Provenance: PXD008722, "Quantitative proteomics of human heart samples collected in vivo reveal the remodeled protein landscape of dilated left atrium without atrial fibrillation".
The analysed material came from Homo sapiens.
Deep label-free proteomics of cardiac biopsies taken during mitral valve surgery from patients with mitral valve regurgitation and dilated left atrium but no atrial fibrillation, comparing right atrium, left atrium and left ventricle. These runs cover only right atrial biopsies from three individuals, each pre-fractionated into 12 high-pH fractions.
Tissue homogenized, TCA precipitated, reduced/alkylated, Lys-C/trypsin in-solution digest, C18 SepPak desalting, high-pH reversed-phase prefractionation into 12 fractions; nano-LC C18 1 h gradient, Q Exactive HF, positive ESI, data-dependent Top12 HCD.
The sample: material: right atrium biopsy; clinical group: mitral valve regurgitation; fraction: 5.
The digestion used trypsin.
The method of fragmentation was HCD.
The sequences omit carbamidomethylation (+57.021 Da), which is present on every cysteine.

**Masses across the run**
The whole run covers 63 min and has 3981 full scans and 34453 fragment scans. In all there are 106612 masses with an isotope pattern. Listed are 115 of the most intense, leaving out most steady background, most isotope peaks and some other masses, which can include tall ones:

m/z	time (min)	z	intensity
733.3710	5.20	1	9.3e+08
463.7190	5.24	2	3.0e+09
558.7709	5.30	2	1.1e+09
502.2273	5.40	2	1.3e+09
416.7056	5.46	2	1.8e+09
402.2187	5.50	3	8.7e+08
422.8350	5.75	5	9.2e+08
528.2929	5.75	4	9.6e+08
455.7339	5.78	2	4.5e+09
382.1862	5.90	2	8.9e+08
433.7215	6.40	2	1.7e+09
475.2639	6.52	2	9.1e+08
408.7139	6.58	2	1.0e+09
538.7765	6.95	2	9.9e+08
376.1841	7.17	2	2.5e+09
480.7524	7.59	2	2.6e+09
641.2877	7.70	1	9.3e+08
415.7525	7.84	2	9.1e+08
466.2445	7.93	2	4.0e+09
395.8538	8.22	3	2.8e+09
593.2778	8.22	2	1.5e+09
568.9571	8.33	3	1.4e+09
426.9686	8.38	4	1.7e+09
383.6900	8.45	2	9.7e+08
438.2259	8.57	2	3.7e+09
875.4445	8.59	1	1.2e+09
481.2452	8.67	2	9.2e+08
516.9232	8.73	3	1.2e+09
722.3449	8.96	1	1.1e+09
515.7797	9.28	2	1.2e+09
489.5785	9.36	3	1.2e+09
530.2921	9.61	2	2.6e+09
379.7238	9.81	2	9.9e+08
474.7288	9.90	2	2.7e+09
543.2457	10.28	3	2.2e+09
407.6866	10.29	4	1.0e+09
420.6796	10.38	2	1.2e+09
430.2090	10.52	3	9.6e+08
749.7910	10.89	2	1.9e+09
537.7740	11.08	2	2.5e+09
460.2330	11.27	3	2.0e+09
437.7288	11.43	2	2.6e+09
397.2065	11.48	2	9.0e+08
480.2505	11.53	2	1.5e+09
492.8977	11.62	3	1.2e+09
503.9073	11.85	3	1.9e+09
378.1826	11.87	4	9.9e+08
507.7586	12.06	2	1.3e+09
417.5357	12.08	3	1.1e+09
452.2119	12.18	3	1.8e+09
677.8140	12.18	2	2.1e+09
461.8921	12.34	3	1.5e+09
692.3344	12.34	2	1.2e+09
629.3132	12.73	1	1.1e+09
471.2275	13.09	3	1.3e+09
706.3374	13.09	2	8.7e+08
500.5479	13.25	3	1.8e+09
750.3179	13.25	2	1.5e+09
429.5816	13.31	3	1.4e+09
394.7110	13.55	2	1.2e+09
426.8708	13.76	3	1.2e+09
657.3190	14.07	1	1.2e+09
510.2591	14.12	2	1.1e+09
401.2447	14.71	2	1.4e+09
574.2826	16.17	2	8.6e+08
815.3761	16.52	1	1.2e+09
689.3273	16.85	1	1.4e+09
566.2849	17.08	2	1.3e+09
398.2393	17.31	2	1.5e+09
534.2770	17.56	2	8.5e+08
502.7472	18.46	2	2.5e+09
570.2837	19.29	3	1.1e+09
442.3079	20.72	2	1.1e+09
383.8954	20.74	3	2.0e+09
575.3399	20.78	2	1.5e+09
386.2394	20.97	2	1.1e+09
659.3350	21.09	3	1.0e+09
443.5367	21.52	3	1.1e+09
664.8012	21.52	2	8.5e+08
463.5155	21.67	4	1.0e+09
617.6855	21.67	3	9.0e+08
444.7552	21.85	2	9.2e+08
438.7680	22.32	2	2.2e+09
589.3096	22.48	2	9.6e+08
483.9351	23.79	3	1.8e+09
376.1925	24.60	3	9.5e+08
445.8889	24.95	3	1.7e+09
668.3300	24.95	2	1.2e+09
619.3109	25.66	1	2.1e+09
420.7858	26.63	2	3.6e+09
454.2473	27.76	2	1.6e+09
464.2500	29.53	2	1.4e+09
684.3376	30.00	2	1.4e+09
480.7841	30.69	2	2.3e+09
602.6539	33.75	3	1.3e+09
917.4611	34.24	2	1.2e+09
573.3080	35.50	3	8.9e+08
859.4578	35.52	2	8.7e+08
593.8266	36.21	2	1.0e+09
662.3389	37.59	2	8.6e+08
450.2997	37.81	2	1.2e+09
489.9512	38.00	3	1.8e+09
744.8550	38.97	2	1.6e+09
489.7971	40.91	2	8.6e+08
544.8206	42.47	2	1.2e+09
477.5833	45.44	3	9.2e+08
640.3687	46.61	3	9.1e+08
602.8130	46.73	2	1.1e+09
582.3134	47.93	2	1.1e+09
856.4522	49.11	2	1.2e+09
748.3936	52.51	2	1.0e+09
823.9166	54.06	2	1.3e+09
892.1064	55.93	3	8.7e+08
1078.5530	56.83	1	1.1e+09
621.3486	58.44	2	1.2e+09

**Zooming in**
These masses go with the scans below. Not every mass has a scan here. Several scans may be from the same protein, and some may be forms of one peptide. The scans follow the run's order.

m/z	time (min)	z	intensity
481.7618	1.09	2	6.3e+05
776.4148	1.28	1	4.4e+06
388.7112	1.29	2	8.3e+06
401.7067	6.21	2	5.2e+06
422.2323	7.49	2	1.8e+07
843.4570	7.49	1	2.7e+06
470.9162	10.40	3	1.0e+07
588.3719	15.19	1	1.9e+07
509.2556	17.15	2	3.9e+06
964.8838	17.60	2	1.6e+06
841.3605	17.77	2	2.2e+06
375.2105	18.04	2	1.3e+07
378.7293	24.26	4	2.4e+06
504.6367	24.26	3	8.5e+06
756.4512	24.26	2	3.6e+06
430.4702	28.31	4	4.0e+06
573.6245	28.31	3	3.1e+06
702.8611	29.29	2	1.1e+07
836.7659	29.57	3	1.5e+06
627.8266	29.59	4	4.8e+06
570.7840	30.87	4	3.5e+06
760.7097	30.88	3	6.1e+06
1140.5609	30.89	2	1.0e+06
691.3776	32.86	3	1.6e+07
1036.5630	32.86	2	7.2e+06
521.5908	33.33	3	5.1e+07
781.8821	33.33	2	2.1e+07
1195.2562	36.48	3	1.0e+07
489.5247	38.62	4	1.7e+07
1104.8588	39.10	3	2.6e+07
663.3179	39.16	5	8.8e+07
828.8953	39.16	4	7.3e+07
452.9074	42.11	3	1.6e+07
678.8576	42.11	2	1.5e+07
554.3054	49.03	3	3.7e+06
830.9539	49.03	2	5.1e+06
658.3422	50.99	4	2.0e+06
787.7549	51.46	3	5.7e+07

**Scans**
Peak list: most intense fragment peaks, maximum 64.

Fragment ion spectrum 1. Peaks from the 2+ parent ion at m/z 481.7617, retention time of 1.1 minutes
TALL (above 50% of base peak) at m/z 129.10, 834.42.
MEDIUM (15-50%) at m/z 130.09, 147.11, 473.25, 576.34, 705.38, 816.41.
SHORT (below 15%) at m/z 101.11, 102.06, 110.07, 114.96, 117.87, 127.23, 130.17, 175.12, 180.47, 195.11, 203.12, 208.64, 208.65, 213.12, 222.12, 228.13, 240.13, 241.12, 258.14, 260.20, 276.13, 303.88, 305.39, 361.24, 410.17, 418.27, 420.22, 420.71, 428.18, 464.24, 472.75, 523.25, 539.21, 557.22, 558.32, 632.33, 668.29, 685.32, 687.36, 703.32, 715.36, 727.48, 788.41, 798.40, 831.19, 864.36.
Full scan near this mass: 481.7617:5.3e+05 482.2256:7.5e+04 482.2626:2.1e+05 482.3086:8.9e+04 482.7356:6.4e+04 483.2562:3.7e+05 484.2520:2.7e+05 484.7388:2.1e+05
Fragment assignments: 147.11: y1 +K, 260.20: y2 +L, 361.24: y3 +T, 418.27: y4 +G, 576.34: y6 +GT, 705.38: y7 +E, 834.42: y8 +E, 258.14: b2 +KE, 703.32: b7, 816.41: b8 +L, 129.10: y1-H2O, 130.09: y1-NH3, 558.32: y6-H2O, 687.36: y7-H2O, 240.13: b2-H2O, 241.12: b2-NH3, 685.32: b7-H2O, 798.40: b8-H2O, 101.11: a1, 788.41: a8, 472.75: p-H2O²⁺, 473.25: p-NH3²⁺, 102.06: immonium E
Possible sequences:
  KEEGTGTLK - 99%

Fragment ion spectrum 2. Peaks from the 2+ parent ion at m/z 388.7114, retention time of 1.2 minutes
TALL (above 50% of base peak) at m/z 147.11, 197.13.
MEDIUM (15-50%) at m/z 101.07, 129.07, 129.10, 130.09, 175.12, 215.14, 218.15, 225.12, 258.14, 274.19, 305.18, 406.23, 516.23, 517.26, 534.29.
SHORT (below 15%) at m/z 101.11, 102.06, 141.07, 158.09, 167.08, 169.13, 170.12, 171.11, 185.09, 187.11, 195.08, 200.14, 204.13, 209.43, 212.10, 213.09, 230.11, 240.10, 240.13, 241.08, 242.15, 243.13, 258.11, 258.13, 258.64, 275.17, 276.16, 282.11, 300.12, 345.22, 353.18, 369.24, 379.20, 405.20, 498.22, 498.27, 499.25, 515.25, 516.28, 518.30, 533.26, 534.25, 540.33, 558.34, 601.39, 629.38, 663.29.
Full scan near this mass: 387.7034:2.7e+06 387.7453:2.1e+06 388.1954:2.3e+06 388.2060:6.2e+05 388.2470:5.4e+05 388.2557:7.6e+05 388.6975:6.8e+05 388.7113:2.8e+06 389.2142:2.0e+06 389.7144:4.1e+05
Fragment assignments: 147.11: y1 +K, 218.15: y2 +A, 305.18: y3 +S, 406.23: y4 +T, 534.29: y5 +Q, 243.13: b2 +EI, 129.10: y1-H2O, 130.09: y1-NH3, 200.14: y2-H2O, 516.28: y5-H2O, 517.26: y5-NH3, 258.64: y5-H2O²⁺, 225.12: b2-H2O, 353.18: b3-H2O, 102.06: a1, 215.14: a2, 212.10: QT-H2O internal, 230.11: QT internal, 242.15: IQ internal, 101.07: immonium Q, 101.11: immonium K
Possible sequences:
  EIQTSAK - 99%

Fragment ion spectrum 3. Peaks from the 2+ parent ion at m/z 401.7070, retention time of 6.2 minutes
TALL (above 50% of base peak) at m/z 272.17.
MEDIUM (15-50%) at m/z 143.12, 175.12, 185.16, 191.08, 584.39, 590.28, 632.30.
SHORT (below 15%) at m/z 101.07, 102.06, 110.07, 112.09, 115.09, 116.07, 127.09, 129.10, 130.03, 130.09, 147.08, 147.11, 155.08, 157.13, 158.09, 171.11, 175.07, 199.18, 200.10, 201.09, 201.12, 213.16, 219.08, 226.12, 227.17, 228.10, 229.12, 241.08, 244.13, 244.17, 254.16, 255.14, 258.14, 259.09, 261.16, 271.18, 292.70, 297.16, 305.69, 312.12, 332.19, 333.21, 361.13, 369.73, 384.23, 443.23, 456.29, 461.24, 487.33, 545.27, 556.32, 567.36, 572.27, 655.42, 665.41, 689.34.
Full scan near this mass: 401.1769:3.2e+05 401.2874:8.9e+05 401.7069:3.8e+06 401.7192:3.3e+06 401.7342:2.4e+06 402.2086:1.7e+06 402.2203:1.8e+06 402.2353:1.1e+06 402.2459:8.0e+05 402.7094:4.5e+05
Fragment assignments: 175.12: y1 +R, 272.17: y2 +P, 545.27: y5 +SAD, 632.30: y6 +S, 171.11: b2 +AV, 258.14: b3 +S, 158.09: y1-NH3, 254.16: y2-H2O, 255.14: y2-NH3, 143.12: a2, 147.08: SS-CO internal, 175.07: SS internal, 361.13: SSAD internal, 112.09: immonium R-NH3
Possible sequences:
  AVSSADPR - 90%

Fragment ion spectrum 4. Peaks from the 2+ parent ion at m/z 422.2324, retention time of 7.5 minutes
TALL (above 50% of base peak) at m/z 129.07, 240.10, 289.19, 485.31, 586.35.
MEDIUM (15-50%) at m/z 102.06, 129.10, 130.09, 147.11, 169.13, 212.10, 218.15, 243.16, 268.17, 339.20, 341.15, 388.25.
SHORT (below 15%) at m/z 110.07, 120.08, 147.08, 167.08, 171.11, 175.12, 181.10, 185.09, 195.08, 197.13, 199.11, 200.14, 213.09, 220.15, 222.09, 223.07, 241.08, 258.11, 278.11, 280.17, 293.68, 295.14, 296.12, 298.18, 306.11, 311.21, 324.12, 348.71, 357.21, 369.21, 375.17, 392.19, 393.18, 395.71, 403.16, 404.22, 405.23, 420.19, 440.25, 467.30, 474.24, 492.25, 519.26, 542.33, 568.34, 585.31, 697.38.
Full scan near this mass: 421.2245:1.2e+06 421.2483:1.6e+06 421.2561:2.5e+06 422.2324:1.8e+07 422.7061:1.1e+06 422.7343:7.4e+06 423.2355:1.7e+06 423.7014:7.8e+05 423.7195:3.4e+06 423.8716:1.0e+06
Fragment assignments: 147.11: y1 +K, 218.15: y2 +A, 289.19: y3 +A, 388.25: y4 +V, 485.31: y5 +P, 243.16: y5²⁺, 586.35: y6 +T, 293.68: y6²⁺, 258.11: b2 +EQ, 129.10: y1-H2O, 130.09: y1-NH3, 200.14: y2-H2O, 568.34: y6-H2O, 697.38: y7-NH3, 348.71: y7-H2O²⁺, 240.10: b2-H2O, 241.08: b2-NH3, 341.15: b3-H2O, 102.06: a1, 169.13: PV-CO internal, 171.11: VA internal, 181.10: TP-H2O internal, 197.13: PV internal, 199.11: TP internal, 268.17: PVA internal, 280.17: TPV-H2O internal, 298.18: TPV internal, 339.20: PVAA internal, 369.21: TPVA internal
Possible sequences:
  EQTPVAAK - 99%

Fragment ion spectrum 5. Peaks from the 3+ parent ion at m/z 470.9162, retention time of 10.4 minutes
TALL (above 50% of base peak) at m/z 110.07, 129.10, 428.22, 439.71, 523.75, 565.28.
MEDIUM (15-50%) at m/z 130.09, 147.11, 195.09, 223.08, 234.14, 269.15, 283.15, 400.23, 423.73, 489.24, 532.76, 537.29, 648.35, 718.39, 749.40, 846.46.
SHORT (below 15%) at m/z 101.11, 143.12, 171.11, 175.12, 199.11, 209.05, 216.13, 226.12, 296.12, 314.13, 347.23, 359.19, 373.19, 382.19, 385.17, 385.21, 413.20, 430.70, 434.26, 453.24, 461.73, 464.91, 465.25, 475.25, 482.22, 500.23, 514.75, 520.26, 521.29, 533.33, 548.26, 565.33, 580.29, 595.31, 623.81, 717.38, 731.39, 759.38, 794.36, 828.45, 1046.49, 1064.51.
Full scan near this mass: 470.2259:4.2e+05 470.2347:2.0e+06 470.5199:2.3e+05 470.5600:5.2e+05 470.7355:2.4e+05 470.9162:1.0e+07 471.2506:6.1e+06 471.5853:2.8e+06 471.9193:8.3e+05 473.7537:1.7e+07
Fragment assignments: 147.11: y1 +K, 234.14: y2 +S, 347.23: y3 +I, 434.26: y4 +S, 533.33: y5 +V, 648.35: y6 +D, 749.40: y7 +T, 846.46: y8 +P, 423.73: y8²⁺, 428.22: b4, 565.28: b5 +H, 283.15: b5²⁺, 382.19: b7²⁺ +PT, 439.71: b8²⁺ +D, 489.24: b9²⁺ +V, 1064.51: b10 +S, 532.76: b10²⁺, 129.10: y1-H2O, 130.09: y1-NH3, 216.13: y2-H2O, 731.39: y7-H2O, 828.45: y8-H2O, 548.26: b5-NH3, 373.19: b7-H2O²⁺, 430.70: b8-H2O²⁺, 1046.49: b10-H2O, 523.75: b10-H2O²⁺, 580.29: b11-H2O²⁺, 623.81: b12-H2O²⁺, 400.23: a4, 537.29: a5, 464.91: p-H2O³⁺, 171.11: PT-CO internal, 199.11: PT internal, 296.12: PTD-H2O internal, 314.13: PTD internal, 413.20: PTDV internal, 500.23: PTDVS internal, 101.11: immonium K, 110.07: immonium H, 465.25: p-H2O³⁺ M+1
Possible sequences:
  REAAHPTDVSISK - 99%

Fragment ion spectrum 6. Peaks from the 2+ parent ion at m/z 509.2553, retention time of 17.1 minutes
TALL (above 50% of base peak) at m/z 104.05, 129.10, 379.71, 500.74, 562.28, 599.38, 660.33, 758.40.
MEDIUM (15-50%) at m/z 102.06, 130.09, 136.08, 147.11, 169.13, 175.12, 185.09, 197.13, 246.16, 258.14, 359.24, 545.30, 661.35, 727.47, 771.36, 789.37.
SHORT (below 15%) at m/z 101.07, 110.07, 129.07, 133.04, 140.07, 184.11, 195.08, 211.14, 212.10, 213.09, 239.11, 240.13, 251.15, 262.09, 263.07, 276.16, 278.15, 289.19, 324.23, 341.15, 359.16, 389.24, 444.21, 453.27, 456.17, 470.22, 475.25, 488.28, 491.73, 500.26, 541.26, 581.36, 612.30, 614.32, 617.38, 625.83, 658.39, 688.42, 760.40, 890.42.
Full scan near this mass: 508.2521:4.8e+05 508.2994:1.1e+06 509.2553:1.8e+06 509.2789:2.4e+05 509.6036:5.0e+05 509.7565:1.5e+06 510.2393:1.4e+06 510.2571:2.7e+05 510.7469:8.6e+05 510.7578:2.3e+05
Fragment assignments: 147.11: y1 +K, 289.19: y3 +AA, 475.25: y5 +AD, 562.28: y6 +S, 661.35: y7 +V, 758.40: y8 +P, 379.71: y8²⁺, 129.07: b2 +AG, 129.10: y1-H2O, 130.09: y1-NH3, 101.07: a2, 500.74: p-NH3²⁺, 240.13: VSA-H2O internal, 258.14: VSA internal, 470.22: PVSAD internal, 541.26: PVSADA internal, 104.05: immonium M
Possible sequences:
  AGMPVSADAAK - 99%

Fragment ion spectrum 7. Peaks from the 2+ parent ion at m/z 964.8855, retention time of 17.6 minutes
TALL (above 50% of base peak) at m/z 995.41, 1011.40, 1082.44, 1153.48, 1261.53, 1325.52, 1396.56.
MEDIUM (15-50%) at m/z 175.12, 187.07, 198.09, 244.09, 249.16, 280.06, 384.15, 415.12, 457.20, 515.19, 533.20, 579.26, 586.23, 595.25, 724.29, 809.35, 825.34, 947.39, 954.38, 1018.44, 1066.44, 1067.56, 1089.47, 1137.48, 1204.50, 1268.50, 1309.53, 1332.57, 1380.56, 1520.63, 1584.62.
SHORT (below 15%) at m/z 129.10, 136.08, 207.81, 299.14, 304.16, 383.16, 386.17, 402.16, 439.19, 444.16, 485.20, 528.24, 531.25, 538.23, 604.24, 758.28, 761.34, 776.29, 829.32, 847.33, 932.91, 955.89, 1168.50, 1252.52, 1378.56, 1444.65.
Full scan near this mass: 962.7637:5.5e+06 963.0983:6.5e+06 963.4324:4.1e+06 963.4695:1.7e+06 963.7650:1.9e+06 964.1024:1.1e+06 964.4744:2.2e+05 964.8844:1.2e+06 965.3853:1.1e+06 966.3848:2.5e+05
Fragment assignments: 175.12: y1 +R, 304.16: y2 +E, 538.23: y4 +SM[+15.9949], 595.25: y5 +G, 724.29: y6 +E, 825.34: y7 +T, 954.38: y8 +E, 1011.40: y9 +G, 1082.44: y10 +A, 1153.48: y11 +A, 1268.50: y12 +D, 1325.52: y13 +G, 1396.56: y14 +A, 1584.62: y16 +GM, 402.16: b5, 533.20: b6 +M, 604.24: b7 +A, 776.29: b9 +GD, 847.33: b10 +A, 531.25: y5-CH4SO, 761.34: y7-CH4SO, 1018.44: y10-CH4SO, 1089.47: y11-CH4SO, 1204.50: y12-CH4SO, 1261.53: y13-CH4SO, 1332.57: y14-CH4SO, 1378.56: y14-H2O, 1520.63: y16-CH4SO, 198.09: b3-H2O, 384.15: b5-H2O, 515.19: b6-H2O, 586.23: b7-H2O, 758.28: b9-H2O, 829.32: b10-H2O, 187.07: GE internal, 244.09: GEG internal
Possible sequences:
  ASGEGMAGDAAGETEGSM[+15.9949]ER - 99%

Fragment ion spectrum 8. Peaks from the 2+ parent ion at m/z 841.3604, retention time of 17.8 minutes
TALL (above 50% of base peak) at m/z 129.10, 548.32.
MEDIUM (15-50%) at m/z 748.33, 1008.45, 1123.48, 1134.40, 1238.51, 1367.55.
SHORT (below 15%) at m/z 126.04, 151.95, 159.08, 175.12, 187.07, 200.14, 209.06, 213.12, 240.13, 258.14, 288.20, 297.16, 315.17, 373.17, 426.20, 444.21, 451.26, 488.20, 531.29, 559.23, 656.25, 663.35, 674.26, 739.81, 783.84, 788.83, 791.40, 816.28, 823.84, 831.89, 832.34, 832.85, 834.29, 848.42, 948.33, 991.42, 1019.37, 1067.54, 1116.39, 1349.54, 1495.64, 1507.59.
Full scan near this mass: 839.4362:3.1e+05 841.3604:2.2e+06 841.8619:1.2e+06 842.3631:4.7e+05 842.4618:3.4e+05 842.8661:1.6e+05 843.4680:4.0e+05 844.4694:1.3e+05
Fragment assignments: 175.12: y1 +R, 288.20: y2 +I, 451.26: y3 +Y, 548.32: y4 +P, 663.35: y5 +D, 791.40: y6 +Q, 848.42: y7 +G, 1008.45: y8 +C, 1123.48: y9 +D, 1238.51: y10 +D, 1367.55: y11 +E, 1495.64: y12 +K, 748.33: y12²⁺, 783.84: y13²⁺ +A, 187.07: b2 +DA, 315.17: b3 +K, 444.21: b4 +E, 559.23: b5 +D, 674.26: b6 +D, 834.29: b7 +C, 1019.37: b9 +GQ, 1134.40: b10 +D, 1507.59: b13 +PYI, 531.29: y4-NH3, 991.42: y8-NH3, 1349.54: y11-H2O, 739.81: y12-NH3²⁺, 297.16: b3-H2O, 426.20: b4-H2O, 656.25: b6-H2O, 816.28: b7-H2O, 1116.39: b10-H2O, 159.08: a2, 832.34: p-H2O²⁺, 832.85: p-NH3²⁺, 200.14: AK internal, 240.13: KE-H2O internal, 258.14: KE internal, 373.17: KED internal, 488.20: KEDD internal
Possible sequences:
  DAKEDDCGQDPYIR - 99%

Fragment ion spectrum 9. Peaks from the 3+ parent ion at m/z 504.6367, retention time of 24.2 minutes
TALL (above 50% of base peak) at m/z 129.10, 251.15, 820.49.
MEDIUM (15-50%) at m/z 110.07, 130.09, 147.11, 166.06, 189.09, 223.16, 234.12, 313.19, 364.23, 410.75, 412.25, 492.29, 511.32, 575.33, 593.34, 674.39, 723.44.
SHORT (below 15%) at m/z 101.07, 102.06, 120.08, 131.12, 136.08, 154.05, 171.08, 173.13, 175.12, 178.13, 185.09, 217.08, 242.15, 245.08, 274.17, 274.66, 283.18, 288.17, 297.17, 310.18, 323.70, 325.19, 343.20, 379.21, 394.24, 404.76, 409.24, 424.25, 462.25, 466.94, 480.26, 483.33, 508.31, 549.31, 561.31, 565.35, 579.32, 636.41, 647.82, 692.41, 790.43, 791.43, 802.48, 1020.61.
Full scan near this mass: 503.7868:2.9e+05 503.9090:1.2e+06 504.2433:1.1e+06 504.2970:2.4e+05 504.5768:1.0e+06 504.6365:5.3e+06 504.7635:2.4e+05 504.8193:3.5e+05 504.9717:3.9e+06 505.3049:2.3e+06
Fragment assignments: 147.11: y1 +K, 310.18: y2 +Y, 409.24: y3 +V, 508.31: y4 +V, 636.41: y5 +K, 723.44: y6 +S, 820.49: y7 +P, 410.75: y7²⁺, 1020.61: y9 +TV, 466.94: y12³⁺ +HLQ, 251.15: b2 +LH, 364.23: b3 +L, 492.29: b4 +Q, 593.34: b5 +T, 297.17: b5²⁺, 692.41: b6 +V, 129.10: y1-H2O, 130.09: y1-NH3, 802.48: y7-H2O, 575.33: b5-H2O, 288.17: b5-H2O²⁺, 223.16: a2, 565.35: a5, 185.09: PS internal, 242.15: LQ internal, 313.19: PSK internal, 325.19: LQT-H2O internal, 343.20: LQT internal, 379.21: HLQ internal, 412.25: VPSK internal, 480.26: HLQT internal, 511.32: PSKVV internal, 674.39: PSKVVY internal, 101.07: immonium Q, 110.07: immonium H, 136.08: immonium Y
Possible sequences:
  LHLQTVPSKVVYK - 99%

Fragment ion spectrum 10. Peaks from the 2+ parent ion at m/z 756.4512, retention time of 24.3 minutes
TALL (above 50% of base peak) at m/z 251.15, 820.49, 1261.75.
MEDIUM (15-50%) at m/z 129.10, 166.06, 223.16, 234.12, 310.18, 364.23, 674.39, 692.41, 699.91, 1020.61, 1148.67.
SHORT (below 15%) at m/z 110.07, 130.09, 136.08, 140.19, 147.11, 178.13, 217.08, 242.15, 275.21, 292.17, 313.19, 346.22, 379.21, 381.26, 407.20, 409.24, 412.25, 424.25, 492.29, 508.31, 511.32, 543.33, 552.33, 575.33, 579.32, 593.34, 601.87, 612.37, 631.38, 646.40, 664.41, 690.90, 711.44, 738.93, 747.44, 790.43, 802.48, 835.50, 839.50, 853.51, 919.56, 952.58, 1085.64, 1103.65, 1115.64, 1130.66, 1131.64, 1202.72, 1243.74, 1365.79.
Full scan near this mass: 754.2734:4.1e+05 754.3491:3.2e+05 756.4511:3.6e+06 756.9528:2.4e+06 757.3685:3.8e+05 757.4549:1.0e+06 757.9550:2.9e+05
The same neutral mass as scan 9, at another charge and at about the same time. The peaks in common include that scan's b5, b6, y1, y2, y3, y4, y7 and y9.
Fragment assignments: 147.11: y1 +K, 310.18: y2 +Y, 409.24: y3 +V, 508.31: y4 +V, 820.49: y7 +PSK, 919.56: y8 +V, 1020.61: y9 +T, 1148.67: y10 +Q, 1261.75: y11 +L, 631.38: y11²⁺, 699.91: y12²⁺ +H, 251.15: b2 +LH, 364.23: b3 +L, 492.29: b4 +Q, 593.34: b5 +T, 692.41: b6 +V, 1103.65: b10, 552.33: b10²⁺, 1202.72: b11 +V, 601.87: b11²⁺, 1365.79: b12 +Y, 129.10: y1-H2O, 130.09: y1-NH3, 292.17: y2-H2O, 802.48: y7-H2O, 1130.66: y10-H2O, 1131.64: y10-NH3, 1243.74: y11-H2O, 690.90: y12-H2O²⁺, 346.22: b3-H2O, 575.33: b5-H2O, 674.39: b6-H2O, 1085.64: b10-H2O, 543.33: b10-H2O²⁺, 223.16: a2, 664.41: a6, 747.44: p-H2O²⁺, 242.15: LQ internal, 313.19: PSK internal, 379.21: HLQ internal, 412.25: VPSK internal, 511.32: PSKVV internal, 110.07: immonium H, 136.08: immonium Y
Possible sequences:
  LHLQTVPSKVVYK - 99%

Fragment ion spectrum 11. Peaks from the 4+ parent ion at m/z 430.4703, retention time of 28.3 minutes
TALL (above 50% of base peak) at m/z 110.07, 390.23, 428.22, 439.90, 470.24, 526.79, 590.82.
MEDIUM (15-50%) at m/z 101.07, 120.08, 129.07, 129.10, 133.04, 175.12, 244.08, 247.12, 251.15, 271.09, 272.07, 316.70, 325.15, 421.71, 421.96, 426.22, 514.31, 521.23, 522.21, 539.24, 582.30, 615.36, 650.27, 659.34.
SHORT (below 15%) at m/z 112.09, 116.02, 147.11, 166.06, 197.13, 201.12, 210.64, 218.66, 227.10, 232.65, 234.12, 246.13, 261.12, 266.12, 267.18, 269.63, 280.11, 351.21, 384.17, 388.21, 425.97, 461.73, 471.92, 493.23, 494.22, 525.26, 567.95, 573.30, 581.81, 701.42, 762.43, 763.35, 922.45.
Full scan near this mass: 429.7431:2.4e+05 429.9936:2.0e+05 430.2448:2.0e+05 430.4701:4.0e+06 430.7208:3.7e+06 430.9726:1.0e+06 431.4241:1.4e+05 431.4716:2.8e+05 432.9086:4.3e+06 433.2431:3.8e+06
Fragment assignments: 175.12: y1 +R, 316.70: y5²⁺, 390.23: y6²⁺ +F, 470.24: y7²⁺ +C, 526.79: y8²⁺ +L, 590.82: y9²⁺ +Q, 659.34: y10²⁺ +H, 439.90: y10³⁺, 539.24: b4, 514.31: y4-NH3, 615.36: y5-NH3, 762.43: y6-NH3, 922.45: y7-NH3, 461.73: y7-NH3²⁺, 581.81: y9-H2O²⁺, 582.30: y9-NH3²⁺, 271.09: b2-H2O, 272.07: b2-NH3, 384.17: b3-H2O, 521.23: b4-H2O, 522.21: b4-NH3, 261.12: b4-H2O²⁺, 650.27: b5-NH3, 325.15: b5-H2O²⁺, 763.35: b6-NH3, 101.07: a1, 425.97: p-H2O⁴⁺, 426.22: p-NH3⁴⁺, 201.12: SL internal, 251.15: IH internal, 266.12: HQ internal, 110.07: immonium H, 112.09: immonium R-NH3, 120.08: immonium F, 133.04: immonium C(cam)
Possible sequences:
  QCIHQLCFTSLRR - 99%

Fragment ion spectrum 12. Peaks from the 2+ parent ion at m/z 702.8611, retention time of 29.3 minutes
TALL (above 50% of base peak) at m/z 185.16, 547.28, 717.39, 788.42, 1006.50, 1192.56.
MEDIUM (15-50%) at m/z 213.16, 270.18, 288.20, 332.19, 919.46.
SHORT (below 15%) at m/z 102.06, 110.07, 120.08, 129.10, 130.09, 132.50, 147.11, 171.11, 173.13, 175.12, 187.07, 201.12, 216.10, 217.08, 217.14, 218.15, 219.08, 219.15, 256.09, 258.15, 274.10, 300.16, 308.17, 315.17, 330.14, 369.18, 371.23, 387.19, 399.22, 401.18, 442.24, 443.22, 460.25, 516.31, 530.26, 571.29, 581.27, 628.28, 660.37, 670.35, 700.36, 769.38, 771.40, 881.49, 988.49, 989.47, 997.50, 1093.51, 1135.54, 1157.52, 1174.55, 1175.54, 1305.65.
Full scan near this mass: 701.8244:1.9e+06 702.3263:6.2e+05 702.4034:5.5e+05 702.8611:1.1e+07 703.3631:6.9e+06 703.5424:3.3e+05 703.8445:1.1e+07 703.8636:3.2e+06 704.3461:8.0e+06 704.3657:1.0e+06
Fragment assignments: 147.11: y1 +K, 218.15: y2 +A, 332.19: y3 +N, 460.25: y4 +Q, 547.28: y5 +S, 660.37: y6 +I, 717.39: y7 +G, 788.42: y8 +A, 919.46: y9 +M, 1006.50: y10 +S, 1135.54: y11 +E, 1192.56: y12 +G, 1305.65: y13 +L, 213.16: b2 +VL, 270.18: b3 +G, 399.22: b4 +E, 129.10: y1-H2O, 130.09: y1-NH3, 201.12: y2-NH3, 315.17: y3-NH3, 442.24: y4-H2O, 443.22: y4-NH3, 530.26: y5-NH3, 700.36: y7-NH3, 771.40: y8-NH3, 988.49: y10-H2O, 989.47: y10-NH3, 1174.55: y12-H2O, 1175.54: y12-NH3, 185.16: a2, 371.23: a4, 171.11: LG internal, 187.07: GE internal, 216.10: SQ internal, 217.08: ES internal, 219.08: SM internal, 256.09: GES-H2O internal, 258.15: GIS internal, 274.10: GES internal, 300.16: LGE internal, 330.14: SQN internal, 387.19: LGES internal, 401.18: SQNA internal, 102.06: immonium E
Possible sequences:
  VLGESMAGISQNAK - 99%

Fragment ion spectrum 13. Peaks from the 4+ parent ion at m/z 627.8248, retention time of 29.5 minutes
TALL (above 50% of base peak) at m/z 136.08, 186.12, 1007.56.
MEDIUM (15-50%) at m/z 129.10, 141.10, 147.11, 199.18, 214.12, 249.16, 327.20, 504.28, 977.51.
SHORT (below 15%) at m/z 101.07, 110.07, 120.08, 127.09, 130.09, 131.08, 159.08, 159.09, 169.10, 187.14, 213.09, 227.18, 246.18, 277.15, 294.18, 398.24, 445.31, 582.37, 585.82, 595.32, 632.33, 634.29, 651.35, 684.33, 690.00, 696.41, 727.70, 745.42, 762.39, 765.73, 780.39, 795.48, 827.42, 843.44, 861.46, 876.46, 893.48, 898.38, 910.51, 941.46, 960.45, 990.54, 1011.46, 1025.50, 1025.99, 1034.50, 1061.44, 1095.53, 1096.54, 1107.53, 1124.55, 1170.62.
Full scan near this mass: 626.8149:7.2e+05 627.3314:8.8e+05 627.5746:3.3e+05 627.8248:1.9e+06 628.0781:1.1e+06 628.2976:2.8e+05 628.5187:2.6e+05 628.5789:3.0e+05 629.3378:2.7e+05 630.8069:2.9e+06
Fragment assignments: 147.11: y1 +K, 246.18: y2 +V, 445.31: y4 +AK, 582.37: y5 +H, 696.41: y6 +N, 795.48: y7 +V, 398.24: y7²⁺, 910.51: y8 +D, 1007.56: y9 +P, 504.28: y9²⁺, 1170.62: y10 +Y, 585.82: y10²⁺, 941.46: y17²⁺, 1034.50: y18²⁺ +W, 690.00: y18³⁺, 727.70: y19³⁺ +I, 214.12: b2 +NV, 327.20: b3 +I, 129.10: y1-H2O, 130.09: y1-NH3, 893.48: y8-NH3, 990.54: y9-NH3, 1025.50: y18-H2O²⁺, 1025.99: y18-NH3²⁺, 186.12: a2, 199.18: II-CO internal, 213.09: PD internal, 227.18: II internal, 634.29: PDVNHA internal, 101.07: immonium Q, 110.07: immonium H, 136.08: immonium Y, 159.09: immonium W
Possible sequences:
  NVIIWGNHSSTQYPDVNHAKVK selected as M+1 - 99%

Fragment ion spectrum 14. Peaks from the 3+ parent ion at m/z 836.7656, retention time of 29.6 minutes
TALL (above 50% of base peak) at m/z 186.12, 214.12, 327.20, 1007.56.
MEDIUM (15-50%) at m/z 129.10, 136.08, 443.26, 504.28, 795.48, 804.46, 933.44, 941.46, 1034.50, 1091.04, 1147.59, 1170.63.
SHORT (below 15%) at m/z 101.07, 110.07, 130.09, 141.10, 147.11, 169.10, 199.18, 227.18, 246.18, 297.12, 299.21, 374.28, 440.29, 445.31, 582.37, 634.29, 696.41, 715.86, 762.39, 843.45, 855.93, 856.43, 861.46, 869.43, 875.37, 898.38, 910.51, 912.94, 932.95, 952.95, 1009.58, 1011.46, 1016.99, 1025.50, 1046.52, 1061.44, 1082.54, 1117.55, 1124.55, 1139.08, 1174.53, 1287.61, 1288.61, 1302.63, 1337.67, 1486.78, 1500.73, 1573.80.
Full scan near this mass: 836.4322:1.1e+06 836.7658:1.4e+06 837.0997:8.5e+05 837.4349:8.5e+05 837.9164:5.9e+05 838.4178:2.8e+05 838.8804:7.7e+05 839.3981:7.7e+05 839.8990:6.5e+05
Fragment assignments: 147.11: y1 +K, 246.18: y2 +V, 374.28: y3 +K, 445.31: y4 +A, 582.37: y5 +H, 696.41: y6 +N, 795.48: y7 +V, 910.51: y8 +D, 1007.56: y9 +P, 504.28: y9²⁺, 1170.63: y10 +Y, 1573.80: y14, 855.93: y15²⁺ +H, 912.94: y16²⁺ +N, 941.46: y17²⁺ +G, 1034.50: y18²⁺ +W, 1091.04: y19²⁺ +I, 1147.59: y20²⁺ +I, 214.12: b2 +NV, 327.20: b3 +I, 440.29: b4 +I, 1337.67: b12, 1500.73: b13 +Y, 129.10: y1-H2O, 130.09: y1-NH3, 932.95: y17-NH3²⁺, 1025.50: y18-H2O²⁺, 1082.54: y19-NH3²⁺, 1139.08: y20-NH3²⁺, 186.12: a2, 299.21: a3, 199.18: II-CO internal, 227.18: II internal, 634.29: PDVNHA internal, 101.07: immonium Q, 110.07: immonium H, 136.08: immonium Y, 856.43: y15²⁺ M+1
Possible sequences:
  NVIIWGNHSSTQYPDVNHAKVK selected as M+1 - 99%

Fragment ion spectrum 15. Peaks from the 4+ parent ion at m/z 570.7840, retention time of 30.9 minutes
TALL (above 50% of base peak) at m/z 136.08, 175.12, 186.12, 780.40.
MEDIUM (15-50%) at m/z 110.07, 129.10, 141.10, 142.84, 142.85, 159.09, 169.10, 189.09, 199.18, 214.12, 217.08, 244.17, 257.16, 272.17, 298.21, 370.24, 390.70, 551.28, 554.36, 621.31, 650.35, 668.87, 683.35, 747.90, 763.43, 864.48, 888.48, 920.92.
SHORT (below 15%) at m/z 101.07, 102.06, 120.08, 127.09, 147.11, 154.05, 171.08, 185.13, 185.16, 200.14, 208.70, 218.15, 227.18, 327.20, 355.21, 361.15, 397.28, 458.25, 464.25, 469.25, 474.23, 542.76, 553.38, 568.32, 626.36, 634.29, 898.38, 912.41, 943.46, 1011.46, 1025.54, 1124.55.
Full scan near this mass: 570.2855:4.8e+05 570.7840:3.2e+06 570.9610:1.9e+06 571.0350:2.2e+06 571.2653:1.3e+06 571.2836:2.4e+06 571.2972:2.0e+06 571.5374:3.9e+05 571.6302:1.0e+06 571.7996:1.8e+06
Fragment assignments: 147.11: y1 +K, 218.15: y2 +A, 355.21: y3 +H, 469.25: y4 +N, 568.32: y5 +V, 683.35: y6 +D, 780.40: y7 +P, 390.70: y7²⁺, 943.46: y8 +Y, 920.92: y16²⁺, 214.12: b2 +NV, 327.20: b3 +I, 626.36: b5 +IW, 129.10: y1-H2O, 200.14: y2-H2O, 912.41: y16-NH3²⁺, 186.12: a2, 634.29: PDVNHA internal, 101.07: immonium Q, 110.07: immonium H, 136.08: immonium Y, 159.09: immonium W
Possible sequences:
  NVIIWGNHSSTQYPDVNHAK - 99%

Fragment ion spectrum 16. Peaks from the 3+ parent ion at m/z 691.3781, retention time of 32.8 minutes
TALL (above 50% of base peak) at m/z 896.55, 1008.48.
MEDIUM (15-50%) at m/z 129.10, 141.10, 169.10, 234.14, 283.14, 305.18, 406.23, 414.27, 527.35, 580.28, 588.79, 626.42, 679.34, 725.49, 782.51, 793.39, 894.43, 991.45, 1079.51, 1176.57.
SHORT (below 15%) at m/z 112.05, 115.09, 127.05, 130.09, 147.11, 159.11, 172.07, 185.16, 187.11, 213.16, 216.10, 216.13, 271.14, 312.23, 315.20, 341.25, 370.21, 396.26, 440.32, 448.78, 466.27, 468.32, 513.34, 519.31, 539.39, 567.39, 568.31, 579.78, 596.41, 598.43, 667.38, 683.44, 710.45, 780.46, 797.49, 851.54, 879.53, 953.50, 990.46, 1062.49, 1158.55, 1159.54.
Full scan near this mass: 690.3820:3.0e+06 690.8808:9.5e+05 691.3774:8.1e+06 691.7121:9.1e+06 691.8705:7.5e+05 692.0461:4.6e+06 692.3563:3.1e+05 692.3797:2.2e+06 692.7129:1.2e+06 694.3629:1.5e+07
Fragment assignments: 147.11: y1 +K, 234.14: y2 +S, 305.18: y3 +A, 406.23: y4 +T, 519.31: y5 +L, 679.34: y6 +C, 793.39: y7 +N, 894.43: y8 +T, 1008.48: y9 +N, 1079.51: y10 +A, 1176.57: y11 +P, 588.79: y11²⁺, 187.11: b2 +SV, 315.20: b3 +K, 414.27: b4 +V, 527.35: b5 +I, 626.42: b6 +V, 725.49: b7 +V, 782.51: b8 +G, 896.55: b9 +N, 448.78: b9²⁺, 129.10: y1-H2O, 130.09: y1-NH3, 216.13: y2-H2O, 990.46: y9-H2O, 991.45: y9-NH3, 1062.49: y10-NH3, 1158.55: y11-H2O, 1159.54: y11-NH3, 579.78: y11-H2O²⁺, 580.28: y11-NH3²⁺, 169.10: b2-H2O, 396.26: b4-H2O, 879.53: b9-NH3, 159.11: a2, 598.43: a6, 172.07: GN internal, 185.16: VI-CO internal, 213.16: VI internal, 216.10: NT internal, 271.14: VGN internal, 283.14: NPA internal, 312.23: VIV internal, 341.25: KVI internal, 370.21: VVGN internal, 440.32: VKVI internal
Possible sequences:
  SVKVIVVGNPANTNCLTASK - 99%

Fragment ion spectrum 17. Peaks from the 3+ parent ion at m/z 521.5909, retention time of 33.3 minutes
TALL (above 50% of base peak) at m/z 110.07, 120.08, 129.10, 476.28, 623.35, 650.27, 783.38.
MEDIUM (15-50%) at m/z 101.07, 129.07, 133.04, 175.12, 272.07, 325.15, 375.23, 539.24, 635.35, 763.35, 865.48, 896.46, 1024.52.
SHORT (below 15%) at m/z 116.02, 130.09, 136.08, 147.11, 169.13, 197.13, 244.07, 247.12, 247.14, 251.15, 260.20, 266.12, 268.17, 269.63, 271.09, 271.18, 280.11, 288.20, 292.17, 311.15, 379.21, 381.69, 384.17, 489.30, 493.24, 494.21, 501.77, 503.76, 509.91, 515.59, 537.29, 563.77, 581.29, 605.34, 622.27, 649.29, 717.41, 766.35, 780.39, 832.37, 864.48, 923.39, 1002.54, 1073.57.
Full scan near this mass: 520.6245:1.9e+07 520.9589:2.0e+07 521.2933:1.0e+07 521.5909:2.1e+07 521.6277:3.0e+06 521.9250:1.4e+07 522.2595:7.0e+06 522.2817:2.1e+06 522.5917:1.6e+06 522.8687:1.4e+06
Relative to scan 11, the neutral mass is about 156.10 Da lighter. Recurring here: that scan's b4 and y1. Moved by the same mass, divided by the ion's charge: scan 11's y10²⁺ to 581.29 (y9²⁺ here).
Fragment assignments: 175.12: y1 +R, 288.20: y2 +L, 375.23: y3 +S, 476.28: y4 +T, 623.35: y5 +F, 783.38: y6 +C, 896.46: y7 +L, 1024.52: y8 +Q, 581.29: y9²⁺ +H, 539.24: b4, 271.18: y2-NH3, 605.34: y5-H2O, 766.35: y6-NH3, 503.76: y8-H2O²⁺, 271.09: b2-H2O, 272.07: b2-NH3, 384.17: b3-H2O, 649.29: b5-H2O, 650.27: b5-NH3, 325.15: b5-H2O²⁺, 763.35: b6-NH3, 381.69: b6-H2O²⁺, 923.39: b7-NH3, 101.07: a1, 515.59: p-H2O³⁺, 251.15: IH internal, 266.12: HQ internal, 379.21: IHQ internal, 110.07: immonium H, 120.08: immonium F, 133.04: immonium C(cam)
Possible sequences:
  QCIHQLCFTSLR - 99%

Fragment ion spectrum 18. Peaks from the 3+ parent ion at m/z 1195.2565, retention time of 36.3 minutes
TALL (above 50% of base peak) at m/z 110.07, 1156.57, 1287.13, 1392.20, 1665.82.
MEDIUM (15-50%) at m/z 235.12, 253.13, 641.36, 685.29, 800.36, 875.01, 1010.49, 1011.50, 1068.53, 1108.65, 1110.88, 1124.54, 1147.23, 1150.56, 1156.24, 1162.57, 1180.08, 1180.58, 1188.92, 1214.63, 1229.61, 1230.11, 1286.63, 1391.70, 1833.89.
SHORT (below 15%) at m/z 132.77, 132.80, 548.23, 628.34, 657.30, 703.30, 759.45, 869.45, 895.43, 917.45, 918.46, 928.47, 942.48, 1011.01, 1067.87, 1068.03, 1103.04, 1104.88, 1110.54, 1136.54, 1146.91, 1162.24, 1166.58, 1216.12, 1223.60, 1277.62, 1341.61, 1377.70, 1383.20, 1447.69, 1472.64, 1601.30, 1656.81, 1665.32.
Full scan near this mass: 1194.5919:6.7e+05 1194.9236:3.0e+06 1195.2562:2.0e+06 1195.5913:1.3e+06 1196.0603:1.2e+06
Fragment assignments: 253.13: y2 +HP, 703.30: y6, 800.36: y7 +P, 1010.49: y9 +PL, 1124.54: y10 +N, 1223.60: y11 +V, 1447.69: y13 +SH, 759.45: b6, 1214.63: b10, 942.48: b16²⁺, 1011.01: b17²⁺ +H, 1068.03: b18²⁺ +N, 1180.08: b20²⁺ +SH, 1229.61: b21²⁺ +V, 1286.63: b22²⁺ +N, 1391.70: b24²⁺ +PL, 1665.32: b29²⁺, 235.12: y2-H2O, 685.29: y6-H2O, 895.43: y8-H2O, 1277.62: b22-H2O²⁺, 1383.20: b24-NH3²⁺, 1188.92: p-NH3³⁺, 548.23: PTGYE internal, 110.07: immonium H, 1011.50: y9 M+1, 1068.53: b18²⁺ M+1, 1180.58: b20²⁺ M+1, 1230.11: b21²⁺ M+1, 1287.13: b22²⁺ M+1, 1392.20: b24²⁺ M+1, 1665.82: b29²⁺ M+1
Possible sequences:
  IRTKPYPWGDGNHTLFHNSHVNPLPTGYEHP selected as M+2 - 90%

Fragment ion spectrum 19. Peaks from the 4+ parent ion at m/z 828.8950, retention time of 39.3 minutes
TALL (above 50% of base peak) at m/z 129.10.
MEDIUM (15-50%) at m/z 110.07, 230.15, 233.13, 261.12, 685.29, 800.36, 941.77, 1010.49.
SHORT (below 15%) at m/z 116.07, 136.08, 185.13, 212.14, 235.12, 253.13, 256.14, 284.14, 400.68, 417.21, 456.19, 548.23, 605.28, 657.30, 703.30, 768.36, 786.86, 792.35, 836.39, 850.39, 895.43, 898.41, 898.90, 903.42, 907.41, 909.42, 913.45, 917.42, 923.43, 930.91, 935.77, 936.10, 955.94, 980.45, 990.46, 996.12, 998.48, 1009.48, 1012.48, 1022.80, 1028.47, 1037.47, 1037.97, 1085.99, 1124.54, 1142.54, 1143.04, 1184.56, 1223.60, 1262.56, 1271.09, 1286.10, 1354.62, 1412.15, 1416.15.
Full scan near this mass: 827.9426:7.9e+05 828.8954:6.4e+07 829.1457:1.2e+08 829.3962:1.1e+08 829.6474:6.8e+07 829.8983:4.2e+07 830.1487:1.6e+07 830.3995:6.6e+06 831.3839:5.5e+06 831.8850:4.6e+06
Fragment assignments: 116.07: y1 +P, 253.13: y2 +H, 703.30: y6, 800.36: y7 +P, 400.68: y7²⁺, 913.45: y8 +L, 1010.49: y9 +P, 1124.54: y10 +N, 1223.60: y11 +V, 923.43: y16²⁺, 1184.56: y21²⁺, 909.42: y24³⁺ +WGD, 1412.15: y25²⁺ +P, 941.77: y25³⁺, 996.12: y26³⁺ +Y, 1028.47: y27³⁺ +P, 230.15: b2 +TK, 1354.62: b12, 768.36: b20³⁺, 235.12: y2-H2O, 685.29: y6-H2O, 895.43: y8-H2O, 212.14: b2-H2O, 1143.04: b20-H2O²⁺, 233.13: PY-CO internal, 256.14: PW-CO internal, 261.12: PY internal, 284.14: PW internal, 456.19: PWGD internal, 548.23: PTGYE internal, 110.07: immonium H, 136.08: immonium Y
Possible sequences:
  TKPYPWGDGNHTLFHNSHVNPLPTGYEHP - 99%

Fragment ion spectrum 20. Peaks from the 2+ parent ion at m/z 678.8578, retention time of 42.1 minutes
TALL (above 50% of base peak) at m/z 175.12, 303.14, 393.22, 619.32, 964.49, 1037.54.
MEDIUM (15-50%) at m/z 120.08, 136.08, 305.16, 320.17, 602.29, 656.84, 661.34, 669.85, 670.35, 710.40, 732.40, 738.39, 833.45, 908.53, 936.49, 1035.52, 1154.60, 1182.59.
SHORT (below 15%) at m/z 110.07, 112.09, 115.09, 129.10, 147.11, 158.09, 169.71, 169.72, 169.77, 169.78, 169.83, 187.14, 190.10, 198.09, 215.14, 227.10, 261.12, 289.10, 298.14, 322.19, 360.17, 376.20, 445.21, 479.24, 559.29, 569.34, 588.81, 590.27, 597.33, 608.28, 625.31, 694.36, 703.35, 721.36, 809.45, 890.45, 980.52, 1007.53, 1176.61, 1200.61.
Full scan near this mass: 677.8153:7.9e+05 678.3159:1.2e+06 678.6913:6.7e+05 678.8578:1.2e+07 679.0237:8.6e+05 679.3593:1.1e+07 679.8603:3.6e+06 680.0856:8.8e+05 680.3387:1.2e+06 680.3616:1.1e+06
Fragment assignments: 175.12: y1 +R, 322.19: y2 +F, 393.22: y3 +A, 619.32: y5 +PE, 732.40: y6 +I, 833.45: y7 +T, 980.52: y8 +F, 1037.54: y9 +G, 597.33: y10²⁺ +R, 320.17: b2 +YR, 625.31: b5 +GFT, 738.39: b6 +I, 964.49: b8 +PE, 1035.52: b9 +A, 1182.59: b10 +F, 158.09: y1-NH3, 305.16: y2-NH3, 376.20: y3-NH3, 602.29: y5-NH3, 1176.61: y10-NH3, 588.81: y10-NH3²⁺, 303.14: b2-NH3, 360.17: b3-NH3, 608.28: b5-NH3, 721.36: b6-NH3, 710.40: a6, 936.49: a8, 1007.53: a9, 1154.60: a10, 669.85: p-H2O²⁺, 670.35: p-NH3²⁺, 187.14: TI-CO internal, 215.14: TI internal, 227.10: PE internal, 298.14: PEA internal, 445.21: PEAF internal, 112.09: immonium R-NH3, 120.08: immonium F, 136.08: immonium Y
Possible sequences:
  YRGFTIPEAFR - 99%

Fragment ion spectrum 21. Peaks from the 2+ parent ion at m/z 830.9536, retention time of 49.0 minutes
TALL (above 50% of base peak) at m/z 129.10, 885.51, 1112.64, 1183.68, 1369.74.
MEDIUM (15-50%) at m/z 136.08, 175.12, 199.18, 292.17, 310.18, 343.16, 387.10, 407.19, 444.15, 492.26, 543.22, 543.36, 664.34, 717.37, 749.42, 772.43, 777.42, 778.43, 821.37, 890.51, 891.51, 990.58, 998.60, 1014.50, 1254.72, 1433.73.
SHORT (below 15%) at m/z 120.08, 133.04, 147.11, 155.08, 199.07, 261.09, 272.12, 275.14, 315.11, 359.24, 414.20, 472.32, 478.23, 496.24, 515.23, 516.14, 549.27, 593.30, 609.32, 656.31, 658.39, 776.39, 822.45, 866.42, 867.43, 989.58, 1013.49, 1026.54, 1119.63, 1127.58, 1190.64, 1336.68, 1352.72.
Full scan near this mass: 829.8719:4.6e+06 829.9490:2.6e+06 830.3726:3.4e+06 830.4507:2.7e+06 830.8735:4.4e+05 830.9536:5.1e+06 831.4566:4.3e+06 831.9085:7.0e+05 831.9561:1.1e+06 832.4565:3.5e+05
Fragment assignments: 175.12: y1 +R, 359.24: y3 +AI, 472.32: y4 +L, 543.36: y5 +A, 658.39: y6 +D, 772.43: y7 +N, 885.51: y8 +L, 998.60: y9 +L, 1112.64: y10 +N, 1183.68: y11 +A, 1254.72: y12 +A, 1369.74: y13 +D, 749.42: y14²⁺ +K, 292.17: b2 +YK, 407.19: b3 +D, 478.23: b4 +A, 549.27: b5 +A, 776.39: b7 +NL, 1352.72: y13-NH3, 275.14: b2-NH3, 822.45: p-NH3²⁺, 343.16: LND internal, 414.20: LNDA internal, 136.08: immonium Y
Possible sequences:
  YKDAANLLNDALAIR - 99%

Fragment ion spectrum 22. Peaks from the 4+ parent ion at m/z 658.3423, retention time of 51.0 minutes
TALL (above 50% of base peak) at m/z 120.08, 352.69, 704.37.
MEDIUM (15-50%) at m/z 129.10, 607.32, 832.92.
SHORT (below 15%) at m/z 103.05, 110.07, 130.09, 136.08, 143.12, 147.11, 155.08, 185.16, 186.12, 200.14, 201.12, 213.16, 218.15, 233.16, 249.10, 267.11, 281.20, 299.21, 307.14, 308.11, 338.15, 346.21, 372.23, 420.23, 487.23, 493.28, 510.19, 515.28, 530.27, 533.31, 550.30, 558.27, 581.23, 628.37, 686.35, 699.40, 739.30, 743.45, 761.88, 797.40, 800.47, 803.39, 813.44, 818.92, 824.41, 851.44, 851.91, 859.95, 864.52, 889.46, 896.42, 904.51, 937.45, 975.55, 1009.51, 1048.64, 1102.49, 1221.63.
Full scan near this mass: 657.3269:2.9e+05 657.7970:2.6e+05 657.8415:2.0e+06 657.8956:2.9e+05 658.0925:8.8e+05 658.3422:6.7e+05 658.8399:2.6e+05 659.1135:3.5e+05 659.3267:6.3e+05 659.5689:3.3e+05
Fragment assignments: nothing assigned
Possible sequences: unknown

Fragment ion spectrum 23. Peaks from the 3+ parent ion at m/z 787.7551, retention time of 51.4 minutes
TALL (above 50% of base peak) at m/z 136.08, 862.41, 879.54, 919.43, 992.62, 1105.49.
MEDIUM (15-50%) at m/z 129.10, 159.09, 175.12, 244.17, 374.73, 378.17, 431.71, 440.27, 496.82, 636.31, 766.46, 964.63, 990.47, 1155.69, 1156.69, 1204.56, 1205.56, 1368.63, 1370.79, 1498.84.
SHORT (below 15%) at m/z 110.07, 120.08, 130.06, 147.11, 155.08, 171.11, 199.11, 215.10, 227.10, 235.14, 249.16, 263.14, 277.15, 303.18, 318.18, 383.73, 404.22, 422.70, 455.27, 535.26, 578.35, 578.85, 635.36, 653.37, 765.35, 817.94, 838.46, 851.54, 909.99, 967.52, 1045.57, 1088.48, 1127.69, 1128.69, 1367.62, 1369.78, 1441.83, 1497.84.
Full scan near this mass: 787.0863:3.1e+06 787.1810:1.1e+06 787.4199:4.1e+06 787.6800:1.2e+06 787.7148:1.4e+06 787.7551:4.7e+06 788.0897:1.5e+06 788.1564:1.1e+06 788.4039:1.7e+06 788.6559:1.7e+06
Fragment assignments: nothing assigned
Possible sequences: unidentified

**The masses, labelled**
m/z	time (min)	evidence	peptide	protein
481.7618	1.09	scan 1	KEEGTGTLK	TLN2
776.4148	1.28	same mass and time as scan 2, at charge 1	EIQTSAK	CKAP4
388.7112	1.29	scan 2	EIQTSAK	CKAP4
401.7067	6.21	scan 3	AVSSADPR	TACC2
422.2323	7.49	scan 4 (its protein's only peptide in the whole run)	EQTPVAAK	MSRA (rests on one peptide)
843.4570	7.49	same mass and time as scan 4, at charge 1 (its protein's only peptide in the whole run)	EQTPVAAK	MSRA (rests on one peptide)
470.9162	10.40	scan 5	REAAHPTDVSISK	TACC2
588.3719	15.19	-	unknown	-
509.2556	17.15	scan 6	AGMPVSADAAK	TACC2
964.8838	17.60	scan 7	ASGEGMAGDAAGETEGSM[+15.9949]ER	TACC2
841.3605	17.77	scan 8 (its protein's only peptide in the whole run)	DAKEDDCGQDPYIR	Mgu (rests on one peptide)
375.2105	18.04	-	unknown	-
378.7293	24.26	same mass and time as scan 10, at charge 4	LHLQTVPSKVVYK	MRPS24
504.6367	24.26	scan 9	LHLQTVPSKVVYK	MRPS24
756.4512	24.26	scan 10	LHLQTVPSKVVYK	MRPS24
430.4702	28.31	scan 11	QCIHQLCFTSLRR	MFAP5
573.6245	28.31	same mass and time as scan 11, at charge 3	QCIHQLCFTSLRR	MFAP5
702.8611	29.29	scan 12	VLGESMAGISQNAK	TLN2
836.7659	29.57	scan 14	NVIIWGNHSSTQYPDVNHAKVK selected as M+1	MDH1
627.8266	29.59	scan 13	NVIIWGNHSSTQYPDVNHAKVK selected as M+1	MDH1
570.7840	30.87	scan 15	NVIIWGNHSSTQYPDVNHAK	MDH1
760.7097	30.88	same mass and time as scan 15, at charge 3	NVIIWGNHSSTQYPDVNHAK	MDH1
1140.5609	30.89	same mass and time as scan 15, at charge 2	NVIIWGNHSSTQYPDVNHAK	MDH1
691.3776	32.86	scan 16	SVKVIVVGNPANTNCLTASK	MDH1
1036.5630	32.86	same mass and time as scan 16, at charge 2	SVKVIVVGNPANTNCLTASK	MDH1
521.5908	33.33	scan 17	QCIHQLCFTSLR	MFAP5
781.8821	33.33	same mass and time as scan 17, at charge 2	QCIHQLCFTSLR	MFAP5
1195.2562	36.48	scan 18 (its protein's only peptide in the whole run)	IRTKPYPWGDGNHTLFHNSHVNPLPTGYEHP selected as M+2	COX6A2 (rests on one peptide)
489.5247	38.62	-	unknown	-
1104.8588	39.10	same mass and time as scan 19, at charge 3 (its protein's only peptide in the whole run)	TKPYPWGDGNHTLFHNSHVNPLPTGYEHP	COX6A2 (rests on one peptide)
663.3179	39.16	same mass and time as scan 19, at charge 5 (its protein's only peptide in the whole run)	TKPYPWGDGNHTLFHNSHVNPLPTGYEHP	COX6A2 (rests on one peptide)
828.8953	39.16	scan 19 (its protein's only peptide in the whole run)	TKPYPWGDGNHTLFHNSHVNPLPTGYEHP	COX6A2 (rests on one peptide)
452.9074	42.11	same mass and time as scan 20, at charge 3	YRGFTIPEAFR	CLIC1
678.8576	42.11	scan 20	YRGFTIPEAFR	CLIC1
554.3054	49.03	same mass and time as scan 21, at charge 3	YKDAANLLNDALAIR	KLC1
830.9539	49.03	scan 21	YKDAANLLNDALAIR	KLC1
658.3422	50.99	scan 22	unknown	-
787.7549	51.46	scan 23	unknown	-

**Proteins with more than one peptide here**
- Scans 1 and 12: 2 peptides of Talin-2 (TLN2, Q9Y4G6). These scans cover residues 140-148 and 1404-1417 of its 2542 residues.
- Scans 3, 5, 6 and 7: 4 peptides of Transforming acidic coiled-coil-containing protein 2 (TACC2, O95359). These scans cover residues 448-458, 1255-1262, 1357-1376 and 2710-2722 of its 2948 residues.
- Scans 11 and 17: 2 peptides of Microfibrillar-associated protein 5 (MFAP5, Q13361). These scans cover residues 103-115 of its 173 residues.
- Scans 13, 14, 15 and 16: 3 peptides of Malate dehydrogenase, cytoplasmic (MDH1, P40925). These scans cover residues 123-142 and 180-201 of its 334 residues.
- Scans 18 and 19: 2 peptides of Cytochrome c oxidase subunit 6A2, mitochondrial (COX6A2, Q02221). These scans cover residues 67-97 of its 97 residues.